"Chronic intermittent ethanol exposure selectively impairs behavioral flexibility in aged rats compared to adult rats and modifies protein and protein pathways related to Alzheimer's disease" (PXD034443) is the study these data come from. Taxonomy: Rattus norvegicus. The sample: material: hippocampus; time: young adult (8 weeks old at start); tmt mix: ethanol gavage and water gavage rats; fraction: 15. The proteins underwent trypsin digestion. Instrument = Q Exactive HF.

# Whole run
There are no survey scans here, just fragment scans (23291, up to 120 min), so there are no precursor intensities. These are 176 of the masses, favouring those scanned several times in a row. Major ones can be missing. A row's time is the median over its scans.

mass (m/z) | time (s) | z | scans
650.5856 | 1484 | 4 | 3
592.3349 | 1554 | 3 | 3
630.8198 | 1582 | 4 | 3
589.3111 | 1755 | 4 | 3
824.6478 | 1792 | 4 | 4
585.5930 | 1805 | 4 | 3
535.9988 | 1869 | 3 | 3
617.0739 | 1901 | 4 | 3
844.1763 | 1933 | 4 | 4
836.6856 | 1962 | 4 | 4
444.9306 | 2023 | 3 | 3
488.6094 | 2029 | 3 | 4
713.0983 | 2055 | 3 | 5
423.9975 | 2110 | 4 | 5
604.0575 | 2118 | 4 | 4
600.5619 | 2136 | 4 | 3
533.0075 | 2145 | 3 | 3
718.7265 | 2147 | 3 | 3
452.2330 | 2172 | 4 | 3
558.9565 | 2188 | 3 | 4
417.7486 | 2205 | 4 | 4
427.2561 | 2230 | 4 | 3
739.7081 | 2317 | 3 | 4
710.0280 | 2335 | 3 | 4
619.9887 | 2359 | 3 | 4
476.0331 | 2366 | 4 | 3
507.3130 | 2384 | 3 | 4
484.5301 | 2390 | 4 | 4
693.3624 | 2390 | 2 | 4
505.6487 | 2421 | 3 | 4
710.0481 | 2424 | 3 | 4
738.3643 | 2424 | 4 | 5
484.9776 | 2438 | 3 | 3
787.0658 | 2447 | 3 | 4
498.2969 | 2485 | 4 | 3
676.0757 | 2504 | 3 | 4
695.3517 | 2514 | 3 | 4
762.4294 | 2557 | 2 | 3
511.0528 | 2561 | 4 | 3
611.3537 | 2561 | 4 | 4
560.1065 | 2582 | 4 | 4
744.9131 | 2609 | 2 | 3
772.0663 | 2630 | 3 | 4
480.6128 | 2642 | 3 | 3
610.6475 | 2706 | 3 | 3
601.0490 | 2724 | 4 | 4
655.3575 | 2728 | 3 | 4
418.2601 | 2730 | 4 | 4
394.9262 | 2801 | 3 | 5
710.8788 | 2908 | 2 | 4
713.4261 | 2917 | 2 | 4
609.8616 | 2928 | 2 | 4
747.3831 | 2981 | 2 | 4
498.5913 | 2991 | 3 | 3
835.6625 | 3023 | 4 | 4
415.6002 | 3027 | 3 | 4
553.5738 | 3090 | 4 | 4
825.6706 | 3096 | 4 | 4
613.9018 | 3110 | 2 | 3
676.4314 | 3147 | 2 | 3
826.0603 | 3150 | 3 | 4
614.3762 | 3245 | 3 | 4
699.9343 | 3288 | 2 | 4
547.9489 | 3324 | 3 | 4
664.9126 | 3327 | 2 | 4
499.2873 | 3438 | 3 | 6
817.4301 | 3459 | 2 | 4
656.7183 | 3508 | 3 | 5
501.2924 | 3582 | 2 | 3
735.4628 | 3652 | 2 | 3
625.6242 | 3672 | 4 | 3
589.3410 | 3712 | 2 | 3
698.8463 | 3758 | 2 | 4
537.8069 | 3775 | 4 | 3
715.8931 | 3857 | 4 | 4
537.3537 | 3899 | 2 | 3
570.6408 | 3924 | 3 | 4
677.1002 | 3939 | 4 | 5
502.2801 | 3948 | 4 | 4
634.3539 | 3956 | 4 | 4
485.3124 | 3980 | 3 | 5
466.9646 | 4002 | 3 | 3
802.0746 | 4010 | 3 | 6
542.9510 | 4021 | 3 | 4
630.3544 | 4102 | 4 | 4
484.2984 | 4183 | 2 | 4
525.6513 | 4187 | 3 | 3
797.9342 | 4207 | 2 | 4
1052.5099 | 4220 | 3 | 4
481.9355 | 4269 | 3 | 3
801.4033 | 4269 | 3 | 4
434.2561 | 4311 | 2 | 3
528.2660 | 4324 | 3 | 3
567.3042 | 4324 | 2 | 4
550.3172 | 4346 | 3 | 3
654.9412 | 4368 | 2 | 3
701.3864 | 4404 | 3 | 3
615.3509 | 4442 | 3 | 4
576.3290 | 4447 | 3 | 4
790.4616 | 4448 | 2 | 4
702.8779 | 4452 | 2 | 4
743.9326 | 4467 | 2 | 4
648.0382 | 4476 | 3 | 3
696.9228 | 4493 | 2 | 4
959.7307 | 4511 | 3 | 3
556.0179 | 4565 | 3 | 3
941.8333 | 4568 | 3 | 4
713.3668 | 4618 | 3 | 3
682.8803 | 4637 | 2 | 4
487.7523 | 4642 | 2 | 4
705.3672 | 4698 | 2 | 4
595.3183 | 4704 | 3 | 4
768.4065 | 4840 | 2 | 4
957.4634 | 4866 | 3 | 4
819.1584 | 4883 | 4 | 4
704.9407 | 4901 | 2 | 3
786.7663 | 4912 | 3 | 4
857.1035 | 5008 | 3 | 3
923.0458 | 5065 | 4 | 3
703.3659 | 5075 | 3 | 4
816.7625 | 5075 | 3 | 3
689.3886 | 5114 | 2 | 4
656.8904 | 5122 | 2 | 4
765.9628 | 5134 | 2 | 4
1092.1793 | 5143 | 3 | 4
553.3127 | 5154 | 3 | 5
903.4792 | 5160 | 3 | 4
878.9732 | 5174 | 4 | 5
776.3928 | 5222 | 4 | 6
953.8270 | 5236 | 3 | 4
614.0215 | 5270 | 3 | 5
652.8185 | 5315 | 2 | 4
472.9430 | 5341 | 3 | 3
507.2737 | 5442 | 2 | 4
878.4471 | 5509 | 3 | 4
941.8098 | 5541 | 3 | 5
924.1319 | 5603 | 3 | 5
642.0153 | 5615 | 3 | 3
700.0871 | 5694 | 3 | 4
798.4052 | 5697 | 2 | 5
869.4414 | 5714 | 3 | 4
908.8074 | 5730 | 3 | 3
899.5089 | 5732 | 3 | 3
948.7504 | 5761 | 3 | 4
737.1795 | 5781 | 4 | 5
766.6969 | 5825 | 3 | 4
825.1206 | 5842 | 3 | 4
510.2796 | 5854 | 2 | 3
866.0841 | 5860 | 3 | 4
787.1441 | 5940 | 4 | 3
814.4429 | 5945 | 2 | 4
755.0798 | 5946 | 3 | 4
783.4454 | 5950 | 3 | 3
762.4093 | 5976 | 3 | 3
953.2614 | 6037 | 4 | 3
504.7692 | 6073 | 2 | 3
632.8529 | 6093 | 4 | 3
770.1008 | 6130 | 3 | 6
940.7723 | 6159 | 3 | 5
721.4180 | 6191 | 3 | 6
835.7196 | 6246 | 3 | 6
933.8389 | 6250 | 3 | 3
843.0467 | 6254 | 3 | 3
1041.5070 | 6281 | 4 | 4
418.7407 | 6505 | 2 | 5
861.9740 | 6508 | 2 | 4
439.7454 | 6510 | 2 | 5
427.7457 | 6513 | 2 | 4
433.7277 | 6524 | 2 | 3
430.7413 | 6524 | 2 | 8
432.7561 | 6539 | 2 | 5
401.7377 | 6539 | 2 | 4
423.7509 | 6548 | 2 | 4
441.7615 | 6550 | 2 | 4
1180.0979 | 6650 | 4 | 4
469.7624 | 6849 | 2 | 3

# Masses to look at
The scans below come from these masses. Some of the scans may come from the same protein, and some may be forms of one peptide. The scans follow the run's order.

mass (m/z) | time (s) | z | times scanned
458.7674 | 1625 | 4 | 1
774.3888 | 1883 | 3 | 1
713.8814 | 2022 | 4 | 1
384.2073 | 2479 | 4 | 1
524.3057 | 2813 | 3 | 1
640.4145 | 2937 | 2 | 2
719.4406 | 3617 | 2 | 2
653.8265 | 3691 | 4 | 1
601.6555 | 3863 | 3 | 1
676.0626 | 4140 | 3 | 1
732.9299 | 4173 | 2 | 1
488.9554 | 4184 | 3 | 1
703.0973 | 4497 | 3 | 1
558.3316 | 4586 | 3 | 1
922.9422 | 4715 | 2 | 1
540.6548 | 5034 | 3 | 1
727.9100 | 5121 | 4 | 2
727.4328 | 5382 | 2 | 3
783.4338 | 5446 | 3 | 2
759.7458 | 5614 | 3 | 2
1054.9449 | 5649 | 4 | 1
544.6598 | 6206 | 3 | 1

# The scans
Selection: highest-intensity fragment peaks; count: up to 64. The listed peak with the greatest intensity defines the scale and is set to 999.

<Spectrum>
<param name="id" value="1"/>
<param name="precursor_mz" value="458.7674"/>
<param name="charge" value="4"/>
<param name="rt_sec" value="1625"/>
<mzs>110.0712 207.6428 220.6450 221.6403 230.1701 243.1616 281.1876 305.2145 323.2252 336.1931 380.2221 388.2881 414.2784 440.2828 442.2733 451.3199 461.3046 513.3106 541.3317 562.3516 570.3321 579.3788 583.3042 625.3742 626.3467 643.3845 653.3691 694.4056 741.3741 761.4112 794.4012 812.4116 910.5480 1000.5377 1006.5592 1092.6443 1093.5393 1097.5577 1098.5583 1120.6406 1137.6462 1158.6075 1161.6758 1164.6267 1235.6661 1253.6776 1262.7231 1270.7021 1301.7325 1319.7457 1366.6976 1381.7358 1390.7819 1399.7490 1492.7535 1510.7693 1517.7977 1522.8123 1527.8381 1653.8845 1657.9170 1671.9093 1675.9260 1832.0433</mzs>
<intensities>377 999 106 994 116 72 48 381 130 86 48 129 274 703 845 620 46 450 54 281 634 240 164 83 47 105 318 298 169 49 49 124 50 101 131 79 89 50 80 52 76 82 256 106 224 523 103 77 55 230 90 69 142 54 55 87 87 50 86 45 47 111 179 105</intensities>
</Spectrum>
Proposed peptides: no confident match

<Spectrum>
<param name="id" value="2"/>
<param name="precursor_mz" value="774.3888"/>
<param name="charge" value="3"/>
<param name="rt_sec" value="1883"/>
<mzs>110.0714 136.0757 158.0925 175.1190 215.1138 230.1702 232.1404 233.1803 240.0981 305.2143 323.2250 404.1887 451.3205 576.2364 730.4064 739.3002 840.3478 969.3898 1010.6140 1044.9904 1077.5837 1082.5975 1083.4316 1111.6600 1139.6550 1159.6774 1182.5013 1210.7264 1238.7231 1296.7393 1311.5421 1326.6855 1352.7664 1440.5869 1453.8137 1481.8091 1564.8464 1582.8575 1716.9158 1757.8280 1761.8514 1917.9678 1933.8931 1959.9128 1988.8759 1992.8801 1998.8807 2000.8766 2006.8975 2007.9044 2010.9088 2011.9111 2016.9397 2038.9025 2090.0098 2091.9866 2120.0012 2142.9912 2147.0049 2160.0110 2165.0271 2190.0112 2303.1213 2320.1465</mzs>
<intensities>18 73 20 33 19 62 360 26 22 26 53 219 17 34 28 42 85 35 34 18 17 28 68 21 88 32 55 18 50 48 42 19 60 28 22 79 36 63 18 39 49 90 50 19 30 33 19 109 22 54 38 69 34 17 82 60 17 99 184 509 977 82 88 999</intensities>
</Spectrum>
Proposed peptides:
* [TMTpro]-GSK[TMTpro]EEVNETYGDGDGR, firm, 99%
Protein: Arf-GAP with GTPase, ANK repeat and PH domain-containing protein 3 (Agap3, A0A0G2K2D4)
Ion assignments:
232.1404 → y2
404.1887 → y4
1917.9678 → b12
1139.6550 → b5
840.3478 → y8
2090.0098 → b14
1481.8091 → b8
136.0757 → Imm-Y
1083.4316 → y10
1582.8575 → b9
1352.7664 → b7
1182.5013 → y11
1238.7231 → b6
1311.5421 → y12
739.3002 → y7
1564.8464 → b9-18
969.3898 → y9
576.2364 → y6
1010.6140 → b4
175.1190 → y1
1440.5869 → y13
305.2143 → tag ion
1453.8137 → a8
1111.6600 → a5
158.0925 → y1-17
215.1138 → y2-17
1959.9128 → y15
1210.7264 → a6

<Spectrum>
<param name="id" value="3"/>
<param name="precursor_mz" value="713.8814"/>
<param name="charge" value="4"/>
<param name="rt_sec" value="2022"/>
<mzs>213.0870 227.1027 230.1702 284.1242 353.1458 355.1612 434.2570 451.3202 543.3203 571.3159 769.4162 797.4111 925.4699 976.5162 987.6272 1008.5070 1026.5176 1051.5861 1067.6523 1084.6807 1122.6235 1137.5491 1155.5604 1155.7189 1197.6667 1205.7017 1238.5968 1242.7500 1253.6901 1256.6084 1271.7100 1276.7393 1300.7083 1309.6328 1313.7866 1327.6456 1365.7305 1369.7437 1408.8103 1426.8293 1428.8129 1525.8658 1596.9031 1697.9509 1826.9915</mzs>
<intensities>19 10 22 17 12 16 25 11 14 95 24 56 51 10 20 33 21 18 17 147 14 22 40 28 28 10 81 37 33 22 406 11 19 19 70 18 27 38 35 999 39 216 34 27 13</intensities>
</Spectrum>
Proposed peptides:
* [TMTpro]-EHPEQTETAPDASAPPSVRPK[TMTpro], firm, 99%
Protein: (E3-independent) E2 ubiquitin-conjugating enzyme (Ube2o, A0A8I6A0W6)
Ion assignments:
1525.8658 → y12
1084.6807 → y7
571.3159 → b2
1238.5968 → b8-18
1313.7866 → y10
797.4111 → b4
925.4699 → b5
1155.5604 → b7
1428.8129 → y11
1242.7500 → y9
1596.9031 → y13
1008.5070 → b6-18
1155.7189 → y8
1697.9509 → y14
434.2570 → b1
769.4162 → a4
1137.5491 → b7-18
1256.6084 → b8
1026.5176 → b6
987.6272 → y6
1309.6328 → b9-18
1327.6456 → b9
284.1242 → internal APD
1067.6523 → y7-17
355.1612 → internal PEQ
543.3203 → a2
1826.9915 → y15
451.3202 → y1

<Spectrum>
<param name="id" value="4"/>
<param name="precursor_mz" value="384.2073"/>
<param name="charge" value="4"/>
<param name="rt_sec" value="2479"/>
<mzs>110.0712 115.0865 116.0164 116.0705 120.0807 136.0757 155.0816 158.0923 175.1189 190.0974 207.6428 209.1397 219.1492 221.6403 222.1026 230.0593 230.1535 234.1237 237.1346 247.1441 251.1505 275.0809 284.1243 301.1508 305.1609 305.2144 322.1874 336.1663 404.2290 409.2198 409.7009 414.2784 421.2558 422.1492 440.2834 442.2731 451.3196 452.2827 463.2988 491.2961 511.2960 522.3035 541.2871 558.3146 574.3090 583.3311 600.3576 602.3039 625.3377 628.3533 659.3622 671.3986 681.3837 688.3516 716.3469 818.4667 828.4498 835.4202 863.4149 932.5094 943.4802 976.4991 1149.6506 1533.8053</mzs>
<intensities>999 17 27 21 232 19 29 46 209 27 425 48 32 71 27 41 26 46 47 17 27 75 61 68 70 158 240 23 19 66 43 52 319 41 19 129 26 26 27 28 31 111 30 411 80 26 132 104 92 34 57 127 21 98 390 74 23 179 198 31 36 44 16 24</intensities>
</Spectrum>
Proposed peptides:
* [TMTpro]-HC[Carbamidomethyl]NFLHVFR, firm, 99%
Protein: Zinc finger (CCCH type), RNA binding motif and serine/arginine rich 2 (Zrsr2, D3ZHQ8)
Ion assignments:
110.0712 → Imm-H
558.3146 → y4
716.3469 → b3
421.2558 → y3
322.1874 → y2
120.0807 → Imm-F
175.1189 → y1
863.4149 → b4
835.4202 → a4
305.2144 → tag ion
442.2731 → b1
671.3986 → y5
602.3039 → b2
688.3516 → a3
574.3090 → a2
275.0809 → internal C[Carbamidomethyl]N
818.4667 → y6
221.6403 → b1(2+)
305.1609 → y2-17
414.2784 → a1
209.1397 → internal HV-28
237.1346 → internal HV
158.0923 → y1-17
976.4991 → b5
422.1492 → internal C[Carbamidomethyl]NF
219.1492 → internal VF-28
932.5094 → y7
541.2871 → y4-17
251.1505 → internal LH
1533.8053 → p
404.2290 → y3-17
247.1441 → internal VF

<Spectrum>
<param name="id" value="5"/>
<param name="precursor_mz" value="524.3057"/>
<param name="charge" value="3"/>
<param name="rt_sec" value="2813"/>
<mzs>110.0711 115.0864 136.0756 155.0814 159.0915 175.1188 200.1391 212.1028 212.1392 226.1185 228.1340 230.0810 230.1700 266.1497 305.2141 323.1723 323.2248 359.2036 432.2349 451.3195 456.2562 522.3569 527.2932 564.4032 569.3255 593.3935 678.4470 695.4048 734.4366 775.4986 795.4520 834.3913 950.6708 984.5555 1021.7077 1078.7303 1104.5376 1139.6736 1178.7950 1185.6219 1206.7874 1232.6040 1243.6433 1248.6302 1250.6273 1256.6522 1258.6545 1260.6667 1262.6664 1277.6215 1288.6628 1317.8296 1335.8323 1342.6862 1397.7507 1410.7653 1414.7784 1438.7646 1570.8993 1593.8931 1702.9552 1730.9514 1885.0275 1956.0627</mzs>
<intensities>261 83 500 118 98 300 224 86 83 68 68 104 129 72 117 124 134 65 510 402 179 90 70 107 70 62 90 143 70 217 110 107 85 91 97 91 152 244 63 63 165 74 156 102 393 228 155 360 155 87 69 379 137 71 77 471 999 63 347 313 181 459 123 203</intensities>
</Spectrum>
Proposed peptides:
* [TMTpro]-K[TMTpro]GMVDWAR, good, 90%
Protein: Adhesion G protein-coupled receptor B3 (Adgrb3, D4A831)
Ion assignments:
432.2349 → y3
1570.8993 → p
175.1188 → y1
1139.6736 → b5
305.2141 → tag ion
834.3913 → y7
159.0915 → Imm-W

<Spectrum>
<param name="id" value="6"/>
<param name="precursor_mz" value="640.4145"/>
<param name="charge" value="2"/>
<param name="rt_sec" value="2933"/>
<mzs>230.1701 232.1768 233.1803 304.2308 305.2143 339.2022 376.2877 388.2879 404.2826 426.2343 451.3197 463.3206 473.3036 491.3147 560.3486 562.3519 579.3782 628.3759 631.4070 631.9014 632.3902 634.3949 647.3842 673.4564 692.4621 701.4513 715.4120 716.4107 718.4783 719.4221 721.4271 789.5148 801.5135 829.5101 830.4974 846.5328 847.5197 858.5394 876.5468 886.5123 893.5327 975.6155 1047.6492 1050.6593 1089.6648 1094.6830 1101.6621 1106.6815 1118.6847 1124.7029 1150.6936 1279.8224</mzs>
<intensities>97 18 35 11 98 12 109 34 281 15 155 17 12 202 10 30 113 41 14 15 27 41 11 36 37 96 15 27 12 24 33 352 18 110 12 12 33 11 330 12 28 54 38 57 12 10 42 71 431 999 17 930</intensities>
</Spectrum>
Proposed peptides:
* [TMTpro]-VSPIGAK[TMTpro], good, 90%
* [TMTpro]-VSPLGAK[TMTpro], speculative, 10%
The I/L forms fit the peaks equally well.
Protein: GH3 domain containing (Ghdc, D3ZX06)
Ion assignments (first sequence):
1279.8224 → p
789.5148 → y5
876.5468 → y6
404.2826 → b1
491.3147 → b2
451.3197 → y1
579.3782 → y3
829.5101 → b6
376.2877 → a1
305.2143 → tag ion
701.4513 → b4
692.4621 → y4
673.4564 → a4
562.3519 → y3-17
801.5135 → a6
463.3206 → a2
631.9014 → p-17(2+)
631.4070 → p-18(2+)
473.3036 → b2-18
339.2022 → internal PIGA
858.5394 → y6-18

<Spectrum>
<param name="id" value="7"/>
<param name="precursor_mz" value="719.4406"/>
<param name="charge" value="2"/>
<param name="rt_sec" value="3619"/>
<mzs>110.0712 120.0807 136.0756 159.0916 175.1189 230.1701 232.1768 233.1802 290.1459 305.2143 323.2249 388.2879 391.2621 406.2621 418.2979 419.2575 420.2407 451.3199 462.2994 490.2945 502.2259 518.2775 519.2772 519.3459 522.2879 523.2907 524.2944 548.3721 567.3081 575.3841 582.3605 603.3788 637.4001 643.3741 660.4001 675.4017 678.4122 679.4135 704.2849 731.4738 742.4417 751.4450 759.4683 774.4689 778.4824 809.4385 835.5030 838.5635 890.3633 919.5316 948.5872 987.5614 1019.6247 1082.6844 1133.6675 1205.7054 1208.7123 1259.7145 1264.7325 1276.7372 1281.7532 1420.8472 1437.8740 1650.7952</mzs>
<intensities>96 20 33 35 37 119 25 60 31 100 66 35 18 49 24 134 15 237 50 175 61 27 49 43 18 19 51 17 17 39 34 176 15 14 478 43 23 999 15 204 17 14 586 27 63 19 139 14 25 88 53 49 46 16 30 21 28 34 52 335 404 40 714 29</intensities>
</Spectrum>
Proposed peptides:
* [TMTpro]-NALGVPMK[TMTpro], firm, 99%
Protein: Vacuolar protein sorting 13 homolog C (Vps13c, A0A8I5ZMR7)
Ion assignments:
679.4135 → y3
1437.8740 → p
759.4683 → b5
660.4001 → b4
451.3199 → y1
731.4738 → a5
603.3788 → b3
490.2945 → b2
835.5030 → y5
419.2575 → b1
305.2143 → tag ion
778.4824 → y4
948.5872 → y6
462.2994 → a2
987.5614 → b7
1019.6247 → y7
575.3841 → a3
582.3605 → y2
391.2621 → a1
742.4417 → b5-17
643.3741 → b4-17

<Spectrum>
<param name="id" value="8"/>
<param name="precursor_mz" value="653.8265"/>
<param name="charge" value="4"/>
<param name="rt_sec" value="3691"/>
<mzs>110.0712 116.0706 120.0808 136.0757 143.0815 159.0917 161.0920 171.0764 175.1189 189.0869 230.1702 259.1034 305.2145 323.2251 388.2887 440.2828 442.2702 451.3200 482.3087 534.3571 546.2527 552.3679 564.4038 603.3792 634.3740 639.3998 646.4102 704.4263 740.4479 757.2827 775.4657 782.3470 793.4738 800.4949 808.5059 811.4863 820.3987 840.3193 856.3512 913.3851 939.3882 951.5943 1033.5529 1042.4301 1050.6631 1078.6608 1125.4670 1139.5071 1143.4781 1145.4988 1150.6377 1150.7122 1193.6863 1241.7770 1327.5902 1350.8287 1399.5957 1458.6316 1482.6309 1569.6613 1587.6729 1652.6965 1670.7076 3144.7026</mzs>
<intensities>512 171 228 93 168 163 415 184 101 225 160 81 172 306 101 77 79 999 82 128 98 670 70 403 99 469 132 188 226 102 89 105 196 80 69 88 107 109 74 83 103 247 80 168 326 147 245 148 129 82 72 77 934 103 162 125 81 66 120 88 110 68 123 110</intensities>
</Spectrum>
Proposed peptides:
* TSSGNVWVTHEEMETLATSTK[TMTpro], firm, 99%
Protein: PTPRF interacting protein alpha 4 (Ppfia4, A0A8I5ZQL8)
Ion assignments:
451.3200 → y1
552.3679 → y2
110.0712 → Imm-H
639.3998 → y3
161.0920 → a2
740.4479 → y4
189.0869 → b2
793.4738 → y5-18
171.0764 → b2-18
305.2145 → tag ion
159.0917 → Imm-W
1327.5902 → b12
534.3571 → y2-18
1670.7076 → b15-18
1587.6729 → b14
546.2527 → b6
1569.6613 → b14-18
811.4863 → y5
259.1034 → internal SGN
1458.6316 → b13

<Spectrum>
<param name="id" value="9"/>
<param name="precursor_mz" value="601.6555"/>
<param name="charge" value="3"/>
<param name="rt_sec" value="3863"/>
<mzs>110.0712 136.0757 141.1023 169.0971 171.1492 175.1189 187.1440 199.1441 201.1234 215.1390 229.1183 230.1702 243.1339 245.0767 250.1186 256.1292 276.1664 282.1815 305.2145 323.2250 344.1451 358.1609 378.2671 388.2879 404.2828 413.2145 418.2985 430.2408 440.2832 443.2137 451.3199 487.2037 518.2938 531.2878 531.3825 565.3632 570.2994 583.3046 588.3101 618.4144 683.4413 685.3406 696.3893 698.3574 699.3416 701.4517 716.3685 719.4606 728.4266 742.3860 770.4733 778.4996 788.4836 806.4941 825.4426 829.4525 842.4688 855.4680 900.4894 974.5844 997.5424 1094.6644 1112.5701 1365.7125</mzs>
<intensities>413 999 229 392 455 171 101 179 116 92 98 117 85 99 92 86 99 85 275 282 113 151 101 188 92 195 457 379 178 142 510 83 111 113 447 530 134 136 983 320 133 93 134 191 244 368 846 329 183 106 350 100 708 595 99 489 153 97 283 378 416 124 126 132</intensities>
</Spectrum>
Proposed peptides:
* VVEDIEYLNYNK[TMTpro], good, 95%
Protein: NADH dehydrogenase [ubiquinone] 1 alpha subcomplex subunit 10, mitochondrial (Ndufa10, Q561S0)
Ion assignments:
136.0757 → Imm-Y
565.3632 → y2
451.3199 → y1
171.1492 → a2
305.2145 → tag ion
728.4266 → y3
199.1441 → b2
842.4688 → y4
358.1609 → internal EDI
443.2137 → b4
344.1451 → internal VED
825.4426 → y4-17
685.3406 → b6
487.2037 → internal EDIE

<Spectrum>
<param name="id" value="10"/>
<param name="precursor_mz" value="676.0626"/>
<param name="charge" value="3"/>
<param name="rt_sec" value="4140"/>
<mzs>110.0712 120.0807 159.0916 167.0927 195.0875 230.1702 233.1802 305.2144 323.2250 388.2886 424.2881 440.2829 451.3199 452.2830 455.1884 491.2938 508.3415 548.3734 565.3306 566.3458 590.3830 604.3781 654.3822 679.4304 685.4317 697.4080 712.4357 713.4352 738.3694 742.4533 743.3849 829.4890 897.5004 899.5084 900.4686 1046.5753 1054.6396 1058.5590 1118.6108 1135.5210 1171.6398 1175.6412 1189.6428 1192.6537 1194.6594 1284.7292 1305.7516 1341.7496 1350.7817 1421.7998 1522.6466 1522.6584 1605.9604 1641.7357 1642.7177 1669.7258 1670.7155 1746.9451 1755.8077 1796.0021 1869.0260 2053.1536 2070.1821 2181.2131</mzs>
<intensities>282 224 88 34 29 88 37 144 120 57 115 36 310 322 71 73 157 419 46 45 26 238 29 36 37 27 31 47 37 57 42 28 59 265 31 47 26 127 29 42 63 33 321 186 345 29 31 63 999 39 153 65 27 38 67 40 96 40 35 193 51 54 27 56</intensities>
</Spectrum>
Proposed peptides:
* [TMTpro]-WIPQNDLLGHPK[TMTpro], speculative, 35%
* [TMTpro]-WLPQNDLLGHPK[TMTpro], speculative, 30%
* [TMTpro]-WLPQNDILGHPK[TMTpro], speculative, 30%
The I/L forms fit the peaks equally well.
Protein: UDP-glucuronosyltransferase 2B7 (Ugt2b7, Q62789) (or a close relative)
Ion assignments (first sequence):
548.3734 → y2
451.3199 → y1
110.0712 → Imm-H
604.3781 → b2
305.2144 → tag ion
1058.5590 → b6
159.0916 → Imm-W
491.2938 → b1
455.1884 → internal PQND
1341.7496 → b9
1171.6398 → b7
742.4533 → y4
685.4317 → y3
1284.7292 → b8
829.4890 → b4

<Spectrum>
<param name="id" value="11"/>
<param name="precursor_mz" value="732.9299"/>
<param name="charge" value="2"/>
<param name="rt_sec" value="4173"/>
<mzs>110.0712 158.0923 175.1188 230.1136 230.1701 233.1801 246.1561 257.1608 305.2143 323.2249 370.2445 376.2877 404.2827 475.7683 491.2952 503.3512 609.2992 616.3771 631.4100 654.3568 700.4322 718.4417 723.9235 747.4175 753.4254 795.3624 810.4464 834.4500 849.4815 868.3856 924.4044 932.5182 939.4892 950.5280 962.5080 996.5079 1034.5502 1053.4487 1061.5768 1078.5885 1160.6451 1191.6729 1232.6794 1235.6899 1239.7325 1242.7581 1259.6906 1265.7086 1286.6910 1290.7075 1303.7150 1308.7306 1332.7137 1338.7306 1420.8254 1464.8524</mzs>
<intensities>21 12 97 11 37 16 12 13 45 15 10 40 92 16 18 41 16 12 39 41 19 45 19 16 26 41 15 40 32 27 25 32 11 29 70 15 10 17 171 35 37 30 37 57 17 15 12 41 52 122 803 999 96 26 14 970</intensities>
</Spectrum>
Proposed peptides:
* [TMTpro]-VVQSMTQLVR, firm, 99%
Protein: (E3-independent) E2 ubiquitin-conjugating enzyme (Ube2o, A0A8I6A0W6)
Ion assignments:
1464.8524 → p
1061.5768 → y9
175.1188 → y1
404.2827 → b1
962.5080 → y8
305.2143 → tag ion
718.4417 → b4
503.3512 → b2
376.2877 → a1
834.4500 → y7
631.4100 → b3
1078.5885 → b7
849.4815 → b5
932.5182 → b6-18
1191.6729 → b8
950.5280 → b6
723.9235 → p-18(2+)
700.4322 → b4-18
747.4175 → y6
257.1608 → y2-17
158.0923 → y1-17
616.3771 → y5
370.2445 → y3-17

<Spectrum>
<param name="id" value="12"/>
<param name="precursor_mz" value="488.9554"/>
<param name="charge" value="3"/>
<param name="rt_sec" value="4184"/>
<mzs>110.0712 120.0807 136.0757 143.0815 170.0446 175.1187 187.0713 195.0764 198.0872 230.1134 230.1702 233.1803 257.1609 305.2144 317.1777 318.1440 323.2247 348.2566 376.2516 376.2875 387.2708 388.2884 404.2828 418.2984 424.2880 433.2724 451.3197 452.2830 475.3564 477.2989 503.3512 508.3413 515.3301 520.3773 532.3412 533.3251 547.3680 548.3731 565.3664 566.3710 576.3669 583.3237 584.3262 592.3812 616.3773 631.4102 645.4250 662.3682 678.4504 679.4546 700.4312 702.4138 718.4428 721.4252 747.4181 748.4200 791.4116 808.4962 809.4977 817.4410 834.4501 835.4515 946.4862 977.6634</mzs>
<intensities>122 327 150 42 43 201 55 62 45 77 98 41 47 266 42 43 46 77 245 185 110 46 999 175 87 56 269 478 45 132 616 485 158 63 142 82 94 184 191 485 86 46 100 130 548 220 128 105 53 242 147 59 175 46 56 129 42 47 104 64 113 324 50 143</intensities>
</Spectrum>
Same neutral mass as scan 11, at another charge and at about the same time. Shared peaks include scan 11's b1, b2, b3, b4, y1, y5, y6 and y7.
Proposed peptides:
* [TMTpro]-VVQSMTQLVR, firm, 99%
Protein: (E3-independent) E2 ubiquitin-conjugating enzyme (Ube2o, A0A8I6A0W6)
Ion assignments:
404.2828 → b1
503.3512 → b2
616.3773 → y5
305.2144 → tag ion
631.4102 → b3
175.1187 → y1
376.2875 → a1
718.4428 → b4
515.3301 → y4
700.4312 → b4-18
834.4501 → y7
387.2708 → y3
747.4181 → y6
257.1609 → y2-17
475.3564 → a2

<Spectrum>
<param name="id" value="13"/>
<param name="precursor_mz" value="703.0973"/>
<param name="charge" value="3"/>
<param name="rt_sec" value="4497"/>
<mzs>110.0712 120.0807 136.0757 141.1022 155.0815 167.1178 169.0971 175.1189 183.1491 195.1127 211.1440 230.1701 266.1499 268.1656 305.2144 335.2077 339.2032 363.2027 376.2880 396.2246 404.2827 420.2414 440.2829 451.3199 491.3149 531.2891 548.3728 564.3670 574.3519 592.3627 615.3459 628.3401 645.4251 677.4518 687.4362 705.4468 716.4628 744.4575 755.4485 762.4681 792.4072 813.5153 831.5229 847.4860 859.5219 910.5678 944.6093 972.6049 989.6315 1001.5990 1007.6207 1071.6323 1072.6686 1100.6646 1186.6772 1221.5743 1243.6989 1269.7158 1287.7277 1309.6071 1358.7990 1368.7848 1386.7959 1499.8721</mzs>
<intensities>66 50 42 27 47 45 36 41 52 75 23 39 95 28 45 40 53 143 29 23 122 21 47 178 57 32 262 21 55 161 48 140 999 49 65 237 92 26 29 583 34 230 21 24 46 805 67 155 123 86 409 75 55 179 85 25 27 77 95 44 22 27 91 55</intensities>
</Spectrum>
Proposed peptides:
* [TMTpro]-VSTLGPLQPPPAPPK[TMTpro], firm, 99%
Protein: PTPRF interacting protein alpha 4 (Ppfia4, A0A8I5ZQL8)
Ion assignments:
645.4251 → y3
910.5678 → y6
762.4681 → b5
1007.6207 → y7
548.3728 → y2
705.4468 → b4
813.5153 → y5
1100.6646 → b8
451.3199 → y1
592.3627 → b3
972.6049 → b7
363.2027 → internal PPPA
404.2827 → b1
266.1499 → internal PPA
716.4628 → y4
195.1127 → internal PP
944.6093 → a7
687.4362 → b4-18
491.3149 → b2
574.3519 → b3-18
1072.6686 → a8
339.2032 → internal PLQ
183.1491 → internal PL-28
677.4518 → a4
155.0815 → internal GP
859.5219 → b6
167.1178 → internal PP-28
305.2144 → tag ion
169.0971 → internal PA
376.2880 → a1
268.1656 → internal LGP
141.1022 → internal PA-28
744.4575 → b5-18
396.2246 → internal GPLQ
211.1440 → internal PL
831.5229 → a6
564.3670 → a3

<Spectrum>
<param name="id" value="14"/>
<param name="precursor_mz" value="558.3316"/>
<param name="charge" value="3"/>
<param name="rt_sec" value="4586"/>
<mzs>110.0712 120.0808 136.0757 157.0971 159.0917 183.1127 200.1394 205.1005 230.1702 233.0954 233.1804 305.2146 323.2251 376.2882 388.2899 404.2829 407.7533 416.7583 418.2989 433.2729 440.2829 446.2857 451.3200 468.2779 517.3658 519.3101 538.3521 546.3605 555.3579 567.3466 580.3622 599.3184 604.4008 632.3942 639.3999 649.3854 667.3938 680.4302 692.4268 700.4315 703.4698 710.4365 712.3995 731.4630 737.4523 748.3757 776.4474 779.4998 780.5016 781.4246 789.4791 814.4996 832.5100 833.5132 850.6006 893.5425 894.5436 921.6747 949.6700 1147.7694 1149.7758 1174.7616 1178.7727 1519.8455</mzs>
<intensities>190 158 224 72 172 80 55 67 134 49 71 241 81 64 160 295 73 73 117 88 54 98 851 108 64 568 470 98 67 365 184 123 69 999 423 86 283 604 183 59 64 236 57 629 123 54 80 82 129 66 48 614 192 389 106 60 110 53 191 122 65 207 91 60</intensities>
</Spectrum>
Proposed peptides:
* [TMTpro]-VDLVTMATSK[TMTpro], firm, 99%
Protein: Glutamine-dependent NAD(+) synthetase (Nadsyn1, Q812E8)
Ion assignments:
632.3942 → b3
451.3200 → y1
731.4630 → b4
814.4996 → b5-18
519.3101 → b2
538.3521 → y2
639.3999 → y3
404.2829 → b1
305.2146 → tag ion
710.4365 → y4
832.5100 → b5
692.4268 → y4-18
604.4008 → a3
205.1005 → internal TM-28
703.4698 → a4
376.2882 → a1
233.0954 → internal TM

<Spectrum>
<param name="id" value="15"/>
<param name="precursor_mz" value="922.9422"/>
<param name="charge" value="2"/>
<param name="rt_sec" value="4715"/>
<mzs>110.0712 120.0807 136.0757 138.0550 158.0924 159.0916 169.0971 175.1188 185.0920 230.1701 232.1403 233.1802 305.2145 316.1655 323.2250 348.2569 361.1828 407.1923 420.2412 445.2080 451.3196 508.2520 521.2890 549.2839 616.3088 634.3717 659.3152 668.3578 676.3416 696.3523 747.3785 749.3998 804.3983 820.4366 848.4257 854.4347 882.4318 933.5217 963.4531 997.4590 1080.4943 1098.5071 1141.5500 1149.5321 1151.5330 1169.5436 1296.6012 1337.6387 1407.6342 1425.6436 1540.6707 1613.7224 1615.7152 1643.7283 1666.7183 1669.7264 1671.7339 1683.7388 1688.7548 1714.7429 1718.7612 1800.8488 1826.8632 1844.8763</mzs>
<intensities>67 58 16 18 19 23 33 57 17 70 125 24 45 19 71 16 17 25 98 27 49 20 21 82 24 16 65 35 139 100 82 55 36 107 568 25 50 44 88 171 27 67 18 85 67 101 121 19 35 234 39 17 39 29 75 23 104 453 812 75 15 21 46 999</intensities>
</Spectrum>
Proposed peptides:
* [TMTpro]-DEFWDTAPAFEGR, firm, 99%
Protein: Ubiquitin domain-containing protein 1 (Ubtd1, Q68FV8)
Ion assignments:
1844.8763 → p
848.4257 → y8
1425.6436 → y12
997.4590 → b5
676.3416 → y6
232.1403 → y2
1296.6012 → y11
1169.5436 → b7
696.3523 → b3
420.2412 → b1
963.4531 → y9
1149.5321 → y10
747.3785 → y7
549.2839 → b2
1098.5071 → b6
1151.5330 → b7-18
659.3152 → y6-17
120.0807 → Imm-F
175.1188 → y1
882.4318 → b4
305.2145 → tag ion
668.3578 → a3
1407.6342 → y12-18
169.0971 → internal AP
1080.4943 → b6-18
445.2080 → internal PAFE
854.4347 → a4
159.0916 → Imm-W
521.2890 → a2
508.2520 → y4
1337.6387 → b9
316.1655 → internal PAF
158.0924 → y1-17
1141.5500 → a7
361.1828 → y3

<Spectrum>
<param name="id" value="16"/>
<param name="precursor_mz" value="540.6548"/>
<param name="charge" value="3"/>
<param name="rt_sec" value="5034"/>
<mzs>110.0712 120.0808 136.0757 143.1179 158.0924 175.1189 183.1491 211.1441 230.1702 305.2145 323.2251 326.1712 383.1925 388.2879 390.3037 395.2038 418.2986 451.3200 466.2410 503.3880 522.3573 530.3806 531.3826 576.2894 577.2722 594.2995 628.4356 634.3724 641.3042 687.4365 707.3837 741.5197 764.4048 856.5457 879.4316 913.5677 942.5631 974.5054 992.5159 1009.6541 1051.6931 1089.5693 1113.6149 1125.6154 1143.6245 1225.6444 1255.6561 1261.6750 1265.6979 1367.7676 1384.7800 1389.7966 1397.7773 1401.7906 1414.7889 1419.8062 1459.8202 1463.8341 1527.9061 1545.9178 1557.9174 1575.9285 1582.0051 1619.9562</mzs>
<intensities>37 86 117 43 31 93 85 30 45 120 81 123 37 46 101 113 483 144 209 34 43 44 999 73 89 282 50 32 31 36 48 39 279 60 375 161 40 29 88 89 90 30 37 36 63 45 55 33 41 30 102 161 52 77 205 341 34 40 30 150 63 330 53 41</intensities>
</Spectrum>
Proposed peptides:
* [TMTpro]-ILPLDGLQAGYR, firm, 99%
Protein: 1-phosphatidylinositol 4,5-bisphosphate phosphodiesterase beta-4 (Plcb4, Q9QW07)
Ion assignments:
531.3826 → b2
418.2986 → b1
879.4316 → y8
594.2995 → y5
764.4048 → y7
466.2410 → y4
913.5677 → b6
326.1712 → internal PLD
305.2145 → tag ion
136.0757 → Imm-Y
395.2038 → y3
390.3037 → a1
175.1189 → y1
577.2722 → y5-17
992.5159 → y9
183.1491 → internal LP-28
856.5457 → b5
628.4356 → b3
707.3837 → y6
741.5197 → b4
383.1925 → internal PLDG
503.3880 → a2
158.0924 → y1-17
211.1441 → internal LP
1089.5693 → y10
974.5054 → y9-18

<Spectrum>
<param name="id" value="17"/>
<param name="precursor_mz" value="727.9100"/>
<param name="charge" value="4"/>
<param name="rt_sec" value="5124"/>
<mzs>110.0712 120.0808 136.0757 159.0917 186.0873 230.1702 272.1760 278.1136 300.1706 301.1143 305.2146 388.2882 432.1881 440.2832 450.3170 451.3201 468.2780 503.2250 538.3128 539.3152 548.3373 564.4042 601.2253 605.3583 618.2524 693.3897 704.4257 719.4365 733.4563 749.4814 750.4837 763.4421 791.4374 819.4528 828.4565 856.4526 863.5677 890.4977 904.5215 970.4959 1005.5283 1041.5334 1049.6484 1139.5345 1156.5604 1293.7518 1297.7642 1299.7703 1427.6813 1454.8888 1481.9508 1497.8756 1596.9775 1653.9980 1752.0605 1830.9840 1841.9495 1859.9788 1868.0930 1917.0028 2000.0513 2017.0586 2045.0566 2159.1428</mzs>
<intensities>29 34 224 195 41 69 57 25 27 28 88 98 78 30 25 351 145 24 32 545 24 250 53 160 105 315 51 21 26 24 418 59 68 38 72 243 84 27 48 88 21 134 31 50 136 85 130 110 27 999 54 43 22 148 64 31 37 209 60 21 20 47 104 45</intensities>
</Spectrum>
Proposed peptides:
* [TMTpro]-YAPGYNADVGDK[TMTpro]WIWLK[TMTpro], firm, 99%
Protein: NADH dehydrogenase [ubiquinone] 1 alpha subcomplex subunit 10, mitochondrial (Ndufa10, Q561S0)
Ion assignments:
539.3152 → b2
750.4837 → y3
451.3201 → y1
693.3897 → b4
564.4042 → y2
856.4526 → b5
136.0757 → Imm-Y
1859.9788 → b12
159.0917 → Imm-W
605.3583 → internal GDK[TMTpro]
1653.9980 → y8
468.2780 → b1
1156.5604 → b8
1041.5334 → b7
618.2524 → internal PGYNAD
305.2146 → tag ion
970.4959 → b6
863.5677 → y4
432.1881 → internal PGYN
828.4565 → a5
791.4374 → internal GDK[TMTpro]W
1868.0930 → y10
272.1760 → internal WI-28
1481.9508 → y6
704.4257 → internal VGDK[TMTpro]
1139.5345 → b8-17
2159.1428 → b14
186.0873 → internal NA
1049.6484 → y5
440.2832 → a1
301.1143 → internal NAD
1427.6813 → b11
300.1706 → internal WI
733.4563 → y3-17
278.1136 → internal YN
548.3373 → internal DK[TMTpro]
503.2250 → internal PGYNA
1596.9775 → y7

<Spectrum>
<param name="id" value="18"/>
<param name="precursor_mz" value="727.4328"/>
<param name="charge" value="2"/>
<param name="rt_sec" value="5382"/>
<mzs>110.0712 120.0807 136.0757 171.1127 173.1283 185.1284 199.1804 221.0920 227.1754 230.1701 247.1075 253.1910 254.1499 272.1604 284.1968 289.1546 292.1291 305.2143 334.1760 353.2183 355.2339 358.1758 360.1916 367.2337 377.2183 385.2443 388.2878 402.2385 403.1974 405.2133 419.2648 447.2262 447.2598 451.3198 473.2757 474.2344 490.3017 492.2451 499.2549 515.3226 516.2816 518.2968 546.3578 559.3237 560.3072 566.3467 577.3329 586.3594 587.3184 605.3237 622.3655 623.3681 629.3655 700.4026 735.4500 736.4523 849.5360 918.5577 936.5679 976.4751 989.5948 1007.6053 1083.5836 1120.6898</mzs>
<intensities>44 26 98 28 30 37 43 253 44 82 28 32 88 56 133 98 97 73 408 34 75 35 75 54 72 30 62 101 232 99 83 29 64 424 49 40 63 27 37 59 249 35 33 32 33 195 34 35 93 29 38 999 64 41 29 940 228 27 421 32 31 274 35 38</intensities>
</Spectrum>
Proposed peptides:
* YGLLASILGDK[TMTpro], firm, 99%
Protein: NADH dehydrogenase [ubiquinone] 1 alpha subcomplex subunit 10, mitochondrial (Ndufa10, Q561S0)
Ion assignments:
623.3681 → y3
736.4523 → y4
451.3198 → y1
936.5679 → y6
334.1760 → b3
1007.6053 → y7
221.0920 → b2
849.5360 → y5
566.3467 → y2
284.1968 → internal GLL
136.0757 → Imm-Y
587.3184 → b6-18
254.1499 → internal LAS-18
419.2648 → a4
355.2339 → internal GLLA
305.2143 → tag ion
447.2598 → b4
490.3017 → a5
272.1604 → internal LAS
227.1754 → internal LL
199.1804 → internal LL-28
700.4026 → b7-18
1120.6898 → y8
185.1284 → internal LA
518.2968 → b5
577.3329 → a6
989.5948 → y7-18
385.2443 → internal LLAS
605.3237 → b6
171.1127 → internal GL
918.5577 → y6-18

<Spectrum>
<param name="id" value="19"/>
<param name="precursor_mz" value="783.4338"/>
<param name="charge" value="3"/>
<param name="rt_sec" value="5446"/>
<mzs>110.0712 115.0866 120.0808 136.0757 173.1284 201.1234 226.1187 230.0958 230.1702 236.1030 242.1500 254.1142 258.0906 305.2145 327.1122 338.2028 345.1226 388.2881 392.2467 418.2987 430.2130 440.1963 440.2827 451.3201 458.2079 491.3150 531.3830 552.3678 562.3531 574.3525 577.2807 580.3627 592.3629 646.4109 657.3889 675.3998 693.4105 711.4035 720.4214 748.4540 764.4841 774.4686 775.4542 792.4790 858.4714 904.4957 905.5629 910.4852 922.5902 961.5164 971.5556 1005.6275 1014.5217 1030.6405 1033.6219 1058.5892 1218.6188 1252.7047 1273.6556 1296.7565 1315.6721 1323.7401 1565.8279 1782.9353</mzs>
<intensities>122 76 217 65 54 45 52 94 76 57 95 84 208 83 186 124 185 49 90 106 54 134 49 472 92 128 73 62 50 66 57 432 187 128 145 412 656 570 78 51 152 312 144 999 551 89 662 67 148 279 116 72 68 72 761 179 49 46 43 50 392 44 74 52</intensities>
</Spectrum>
Proposed peptides:
* [TMTpro]-SVTTVLQPC[Carbamidomethyl]SLFMEK[TMTpro], firm, 99%
Protein: Vacuolar protein sorting 13 homolog C (Vps13c, A0A8I5ZMR7)
Ion assignments:
792.4790 → b5
1033.6219 → b7
905.5629 → b6
693.4105 → b4
711.4035 → y3
858.4714 → y4
451.3201 → y1
580.3627 → y2
675.3998 → b4-18
1315.6721 → y8
774.4686 → b5-18
120.0808 → Imm-F
258.0906 → internal PC[Carbamidomethyl]
592.3629 → b3
327.1122 → internal PC[Carbamidomethyl]S-18
345.1226 → internal PC[Carbamidomethyl]S
1058.5892 → y6
764.4841 → a5
491.3150 → b2
971.5556 → y5
242.1500 → internal LQ
230.0958 → internal PC[Carbamidomethyl]-28
458.2079 → internal PC[Carbamidomethyl]SL
392.2467 → b1
305.2145 → tag ion
1005.6275 → a7
574.3525 → b3-18
173.1284 → internal VT-28
226.1187 → internal QP
562.3531 → y2-18
1218.6188 → y7
201.1234 → internal VT

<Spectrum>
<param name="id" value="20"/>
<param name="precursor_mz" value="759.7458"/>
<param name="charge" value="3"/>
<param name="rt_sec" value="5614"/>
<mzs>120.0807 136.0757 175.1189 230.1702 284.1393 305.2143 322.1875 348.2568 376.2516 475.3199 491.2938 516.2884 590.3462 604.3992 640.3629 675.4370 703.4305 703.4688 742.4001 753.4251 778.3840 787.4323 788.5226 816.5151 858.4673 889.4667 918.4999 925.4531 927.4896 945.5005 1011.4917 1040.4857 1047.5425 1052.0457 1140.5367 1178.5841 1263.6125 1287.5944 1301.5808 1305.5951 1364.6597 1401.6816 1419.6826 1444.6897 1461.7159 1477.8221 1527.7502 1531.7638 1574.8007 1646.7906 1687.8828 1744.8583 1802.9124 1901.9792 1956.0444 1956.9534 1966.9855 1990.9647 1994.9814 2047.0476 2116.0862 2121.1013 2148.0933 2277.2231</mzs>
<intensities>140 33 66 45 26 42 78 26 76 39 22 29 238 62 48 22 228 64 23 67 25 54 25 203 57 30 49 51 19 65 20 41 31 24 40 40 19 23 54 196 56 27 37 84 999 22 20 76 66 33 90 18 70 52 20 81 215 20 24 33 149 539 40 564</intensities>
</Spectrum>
Proposed peptides: no confident match

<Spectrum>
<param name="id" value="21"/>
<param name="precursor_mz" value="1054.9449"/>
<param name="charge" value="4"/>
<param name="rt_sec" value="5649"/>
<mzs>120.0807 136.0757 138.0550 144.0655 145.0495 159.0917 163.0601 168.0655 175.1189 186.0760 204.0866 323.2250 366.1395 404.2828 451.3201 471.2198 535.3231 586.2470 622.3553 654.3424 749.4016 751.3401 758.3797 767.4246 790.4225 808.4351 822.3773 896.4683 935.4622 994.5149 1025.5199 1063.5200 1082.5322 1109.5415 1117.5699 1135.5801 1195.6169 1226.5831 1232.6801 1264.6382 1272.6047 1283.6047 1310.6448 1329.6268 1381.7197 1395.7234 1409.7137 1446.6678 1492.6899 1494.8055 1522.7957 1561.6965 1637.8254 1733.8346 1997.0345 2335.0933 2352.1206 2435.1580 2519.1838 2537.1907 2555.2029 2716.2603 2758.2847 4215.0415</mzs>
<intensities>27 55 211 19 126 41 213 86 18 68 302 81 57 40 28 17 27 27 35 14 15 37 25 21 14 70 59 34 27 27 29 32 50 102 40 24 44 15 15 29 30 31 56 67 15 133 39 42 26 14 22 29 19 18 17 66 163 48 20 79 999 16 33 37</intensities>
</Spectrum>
Proposed peptides:
* [TMTpro]-VMSWWDYGYQIAGMAN[Glycan:HexNAc2Hex9]R, good, 90%
Protein: a variant or close relative of Dolichyl-diphosphooligosaccharide--protein glycosyltransferase subunit STT3A (Stt3a, A0A8I6AND0)
Ion assignments:
2555.2029 → Y1
204.0866 → HexNAc oxonium
138.0550 → HexNAc fragment oxonium
2352.1206 → Y0
1109.5415 → b6
168.0655 → HexNAc-2H2O oxonium
808.4351 → b4
186.0760 → HexNAc-H2O oxonium
1329.6268 → b8
366.1395 → HexHexNAc oxonium
136.0757 → Imm-Y
159.0917 → Imm-W
404.2828 → b1
622.3553 → b3
2758.2847 → Y2
1272.6047 → b7
994.5149 → b5
535.3231 → b2
1492.6899 → b9
144.0655 → HexNAc fragment oxonium
1733.8346 → b11
175.1189 → y1
790.4225 → b4-18

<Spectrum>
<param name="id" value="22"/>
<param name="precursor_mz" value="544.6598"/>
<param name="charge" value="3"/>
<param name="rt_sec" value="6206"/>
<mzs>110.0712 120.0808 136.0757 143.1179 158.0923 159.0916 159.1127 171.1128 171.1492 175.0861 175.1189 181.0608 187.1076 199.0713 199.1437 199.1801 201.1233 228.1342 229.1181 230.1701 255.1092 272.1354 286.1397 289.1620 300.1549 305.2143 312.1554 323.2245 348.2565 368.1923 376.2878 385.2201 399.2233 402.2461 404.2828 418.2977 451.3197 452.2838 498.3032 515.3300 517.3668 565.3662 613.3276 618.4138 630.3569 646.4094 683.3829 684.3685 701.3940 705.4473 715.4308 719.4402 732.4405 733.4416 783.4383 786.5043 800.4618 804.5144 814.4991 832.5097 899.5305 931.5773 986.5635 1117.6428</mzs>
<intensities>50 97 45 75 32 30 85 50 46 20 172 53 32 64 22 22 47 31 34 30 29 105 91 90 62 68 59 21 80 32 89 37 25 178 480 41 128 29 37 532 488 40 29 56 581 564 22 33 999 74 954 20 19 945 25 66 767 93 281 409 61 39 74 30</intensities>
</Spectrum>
Proposed peptides:
* [TMTpro]-VLESVVADLLNR, firm, 99%
Protein: Vacuolar protein sorting 13 homolog C (Vps13c, A0A8I5ZMR7)
Ion assignments:
701.3940 → y6
715.4308 → b4-18
733.4416 → b4
800.4618 → y7
630.3569 → y5
646.4094 → b3
515.3300 → y4
517.3668 → b2
404.2828 → b1
832.5097 → b5
814.4991 → b5-18
402.2461 → y3
175.1189 → y1
272.1354 → y2-17
804.5144 → a5
286.1397 → internal VAD
289.1620 → y2
376.2878 → a1
159.1127 → internal SV-28
143.1179 → internal VA-28
705.4473 → a4
986.5635 → y9
305.2143 → tag ion
300.1549 → internal ADL
899.5305 → y8
618.4138 → a3
171.1128 → internal VA
201.1233 → internal DL-28
171.1492 → internal VV-28
931.5773 → b6
498.3032 → y4-17
385.2201 → y3-17
229.1181 → internal DL
684.3685 → y6-17
187.1076 → internal SV
158.0923 → y1-17
228.1342 → internal LN
1117.6428 → b8
613.3276 → y5-17
399.2233 → internal VADL
783.4383 → y7-17
683.3829 → y6-18
199.1437 → internal VV

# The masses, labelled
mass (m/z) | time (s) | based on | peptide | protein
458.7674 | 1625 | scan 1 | no label | -
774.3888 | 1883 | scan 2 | [TMTpro]-GSK[TMTpro]EEVNETYGDGDGR | Agap3
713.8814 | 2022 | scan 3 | [TMTpro]-EHPEQTETAPDASAPPSVRPK[TMTpro] | Ube2o
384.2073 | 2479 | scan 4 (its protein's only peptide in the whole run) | [TMTpro]-HC[Carbamidomethyl]NFLHVFR | Zrsr2 (rests on one peptide)
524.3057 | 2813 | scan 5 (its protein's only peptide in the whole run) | [TMTpro]-K[TMTpro]GMVDWAR | Adgrb3 (rests on one peptide)
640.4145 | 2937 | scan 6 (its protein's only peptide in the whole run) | [TMTpro]-VSPIGAK[TMTpro] | Ghdc (rests on one peptide)
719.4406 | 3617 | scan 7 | [TMTpro]-NALGVPMK[TMTpro] | Vps13c
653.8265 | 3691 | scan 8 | TSSGNVWVTHEEMETLATSTK[TMTpro] | Ppfia4
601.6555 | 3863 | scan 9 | VVEDIEYLNYNK[TMTpro] | Ndufa10
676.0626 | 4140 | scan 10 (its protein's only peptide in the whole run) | [TMTpro]-WIPQNDLLGHPK[TMTpro] (I or L uncertain) | Ugt2b7 (or a close relative) (rests on one peptide)
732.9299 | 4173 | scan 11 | [TMTpro]-VVQSMTQLVR | Ube2o
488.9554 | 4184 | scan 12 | [TMTpro]-VVQSMTQLVR | Ube2o
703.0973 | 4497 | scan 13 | [TMTpro]-VSTLGPLQPPPAPPK[TMTpro] | Ppfia4
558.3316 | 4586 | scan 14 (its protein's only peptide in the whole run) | [TMTpro]-VDLVTMATSK[TMTpro] | Nadsyn1 (rests on one peptide)
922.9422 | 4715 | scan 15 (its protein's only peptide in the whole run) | [TMTpro]-DEFWDTAPAFEGR | Ubtd1 (rests on one peptide)
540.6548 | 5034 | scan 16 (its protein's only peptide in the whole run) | [TMTpro]-ILPLDGLQAGYR | Plcb4 (rests on one peptide)
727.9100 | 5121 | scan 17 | [TMTpro]-YAPGYNADVGDK[TMTpro]WIWLK[TMTpro] | Ndufa10
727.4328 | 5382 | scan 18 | YGLLASILGDK[TMTpro] | Ndufa10
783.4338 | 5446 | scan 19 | [TMTpro]-SVTTVLQPC[Carbamidomethyl]SLFMEK[TMTpro] | Vps13c
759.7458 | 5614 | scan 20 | no label | -
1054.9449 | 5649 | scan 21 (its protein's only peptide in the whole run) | [TMTpro]-VMSWWDYGYQIAGMAN[Glycan:HexNAc2Hex9]R | a variant or close relative of Stt3a (rests on one peptide)
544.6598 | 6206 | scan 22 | [TMTpro]-VLESVVADLLNR | Vps13c

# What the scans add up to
- Scans 3, 11 and 12: 2 peptides of (E3-independent) E2 ubiquitin-conjugating enzyme (Ube2o, A0A8I6A0W6). These scans cover residues 1108-1117 and 1214-1234 of its 1291 residues.
- Scans 7, 19 and 22: 3 peptides of Vacuolar protein sorting 13 homolog C (Vps13c, A0A8I5ZMR7). These scans cover residues 2-13, 2141-2155 and 2400-2407 of its 3718 residues.
- Scans 8 and 13: 2 peptides of PTPRF interacting protein alpha 4 (Ppfia4, A0A8I5ZQL8). These scans cover residues 907-927 and 1150-1164 of its 1188 residues.
- Scans 9, 17 and 18: 3 peptides of NADH dehydrogenase [ubiquinone] 1 alpha subcomplex subunit 10, mitochondrial (Ndufa10, Q561S0). These scans cover residues 38-48, 269-280 and 339-355 of its 355 residues.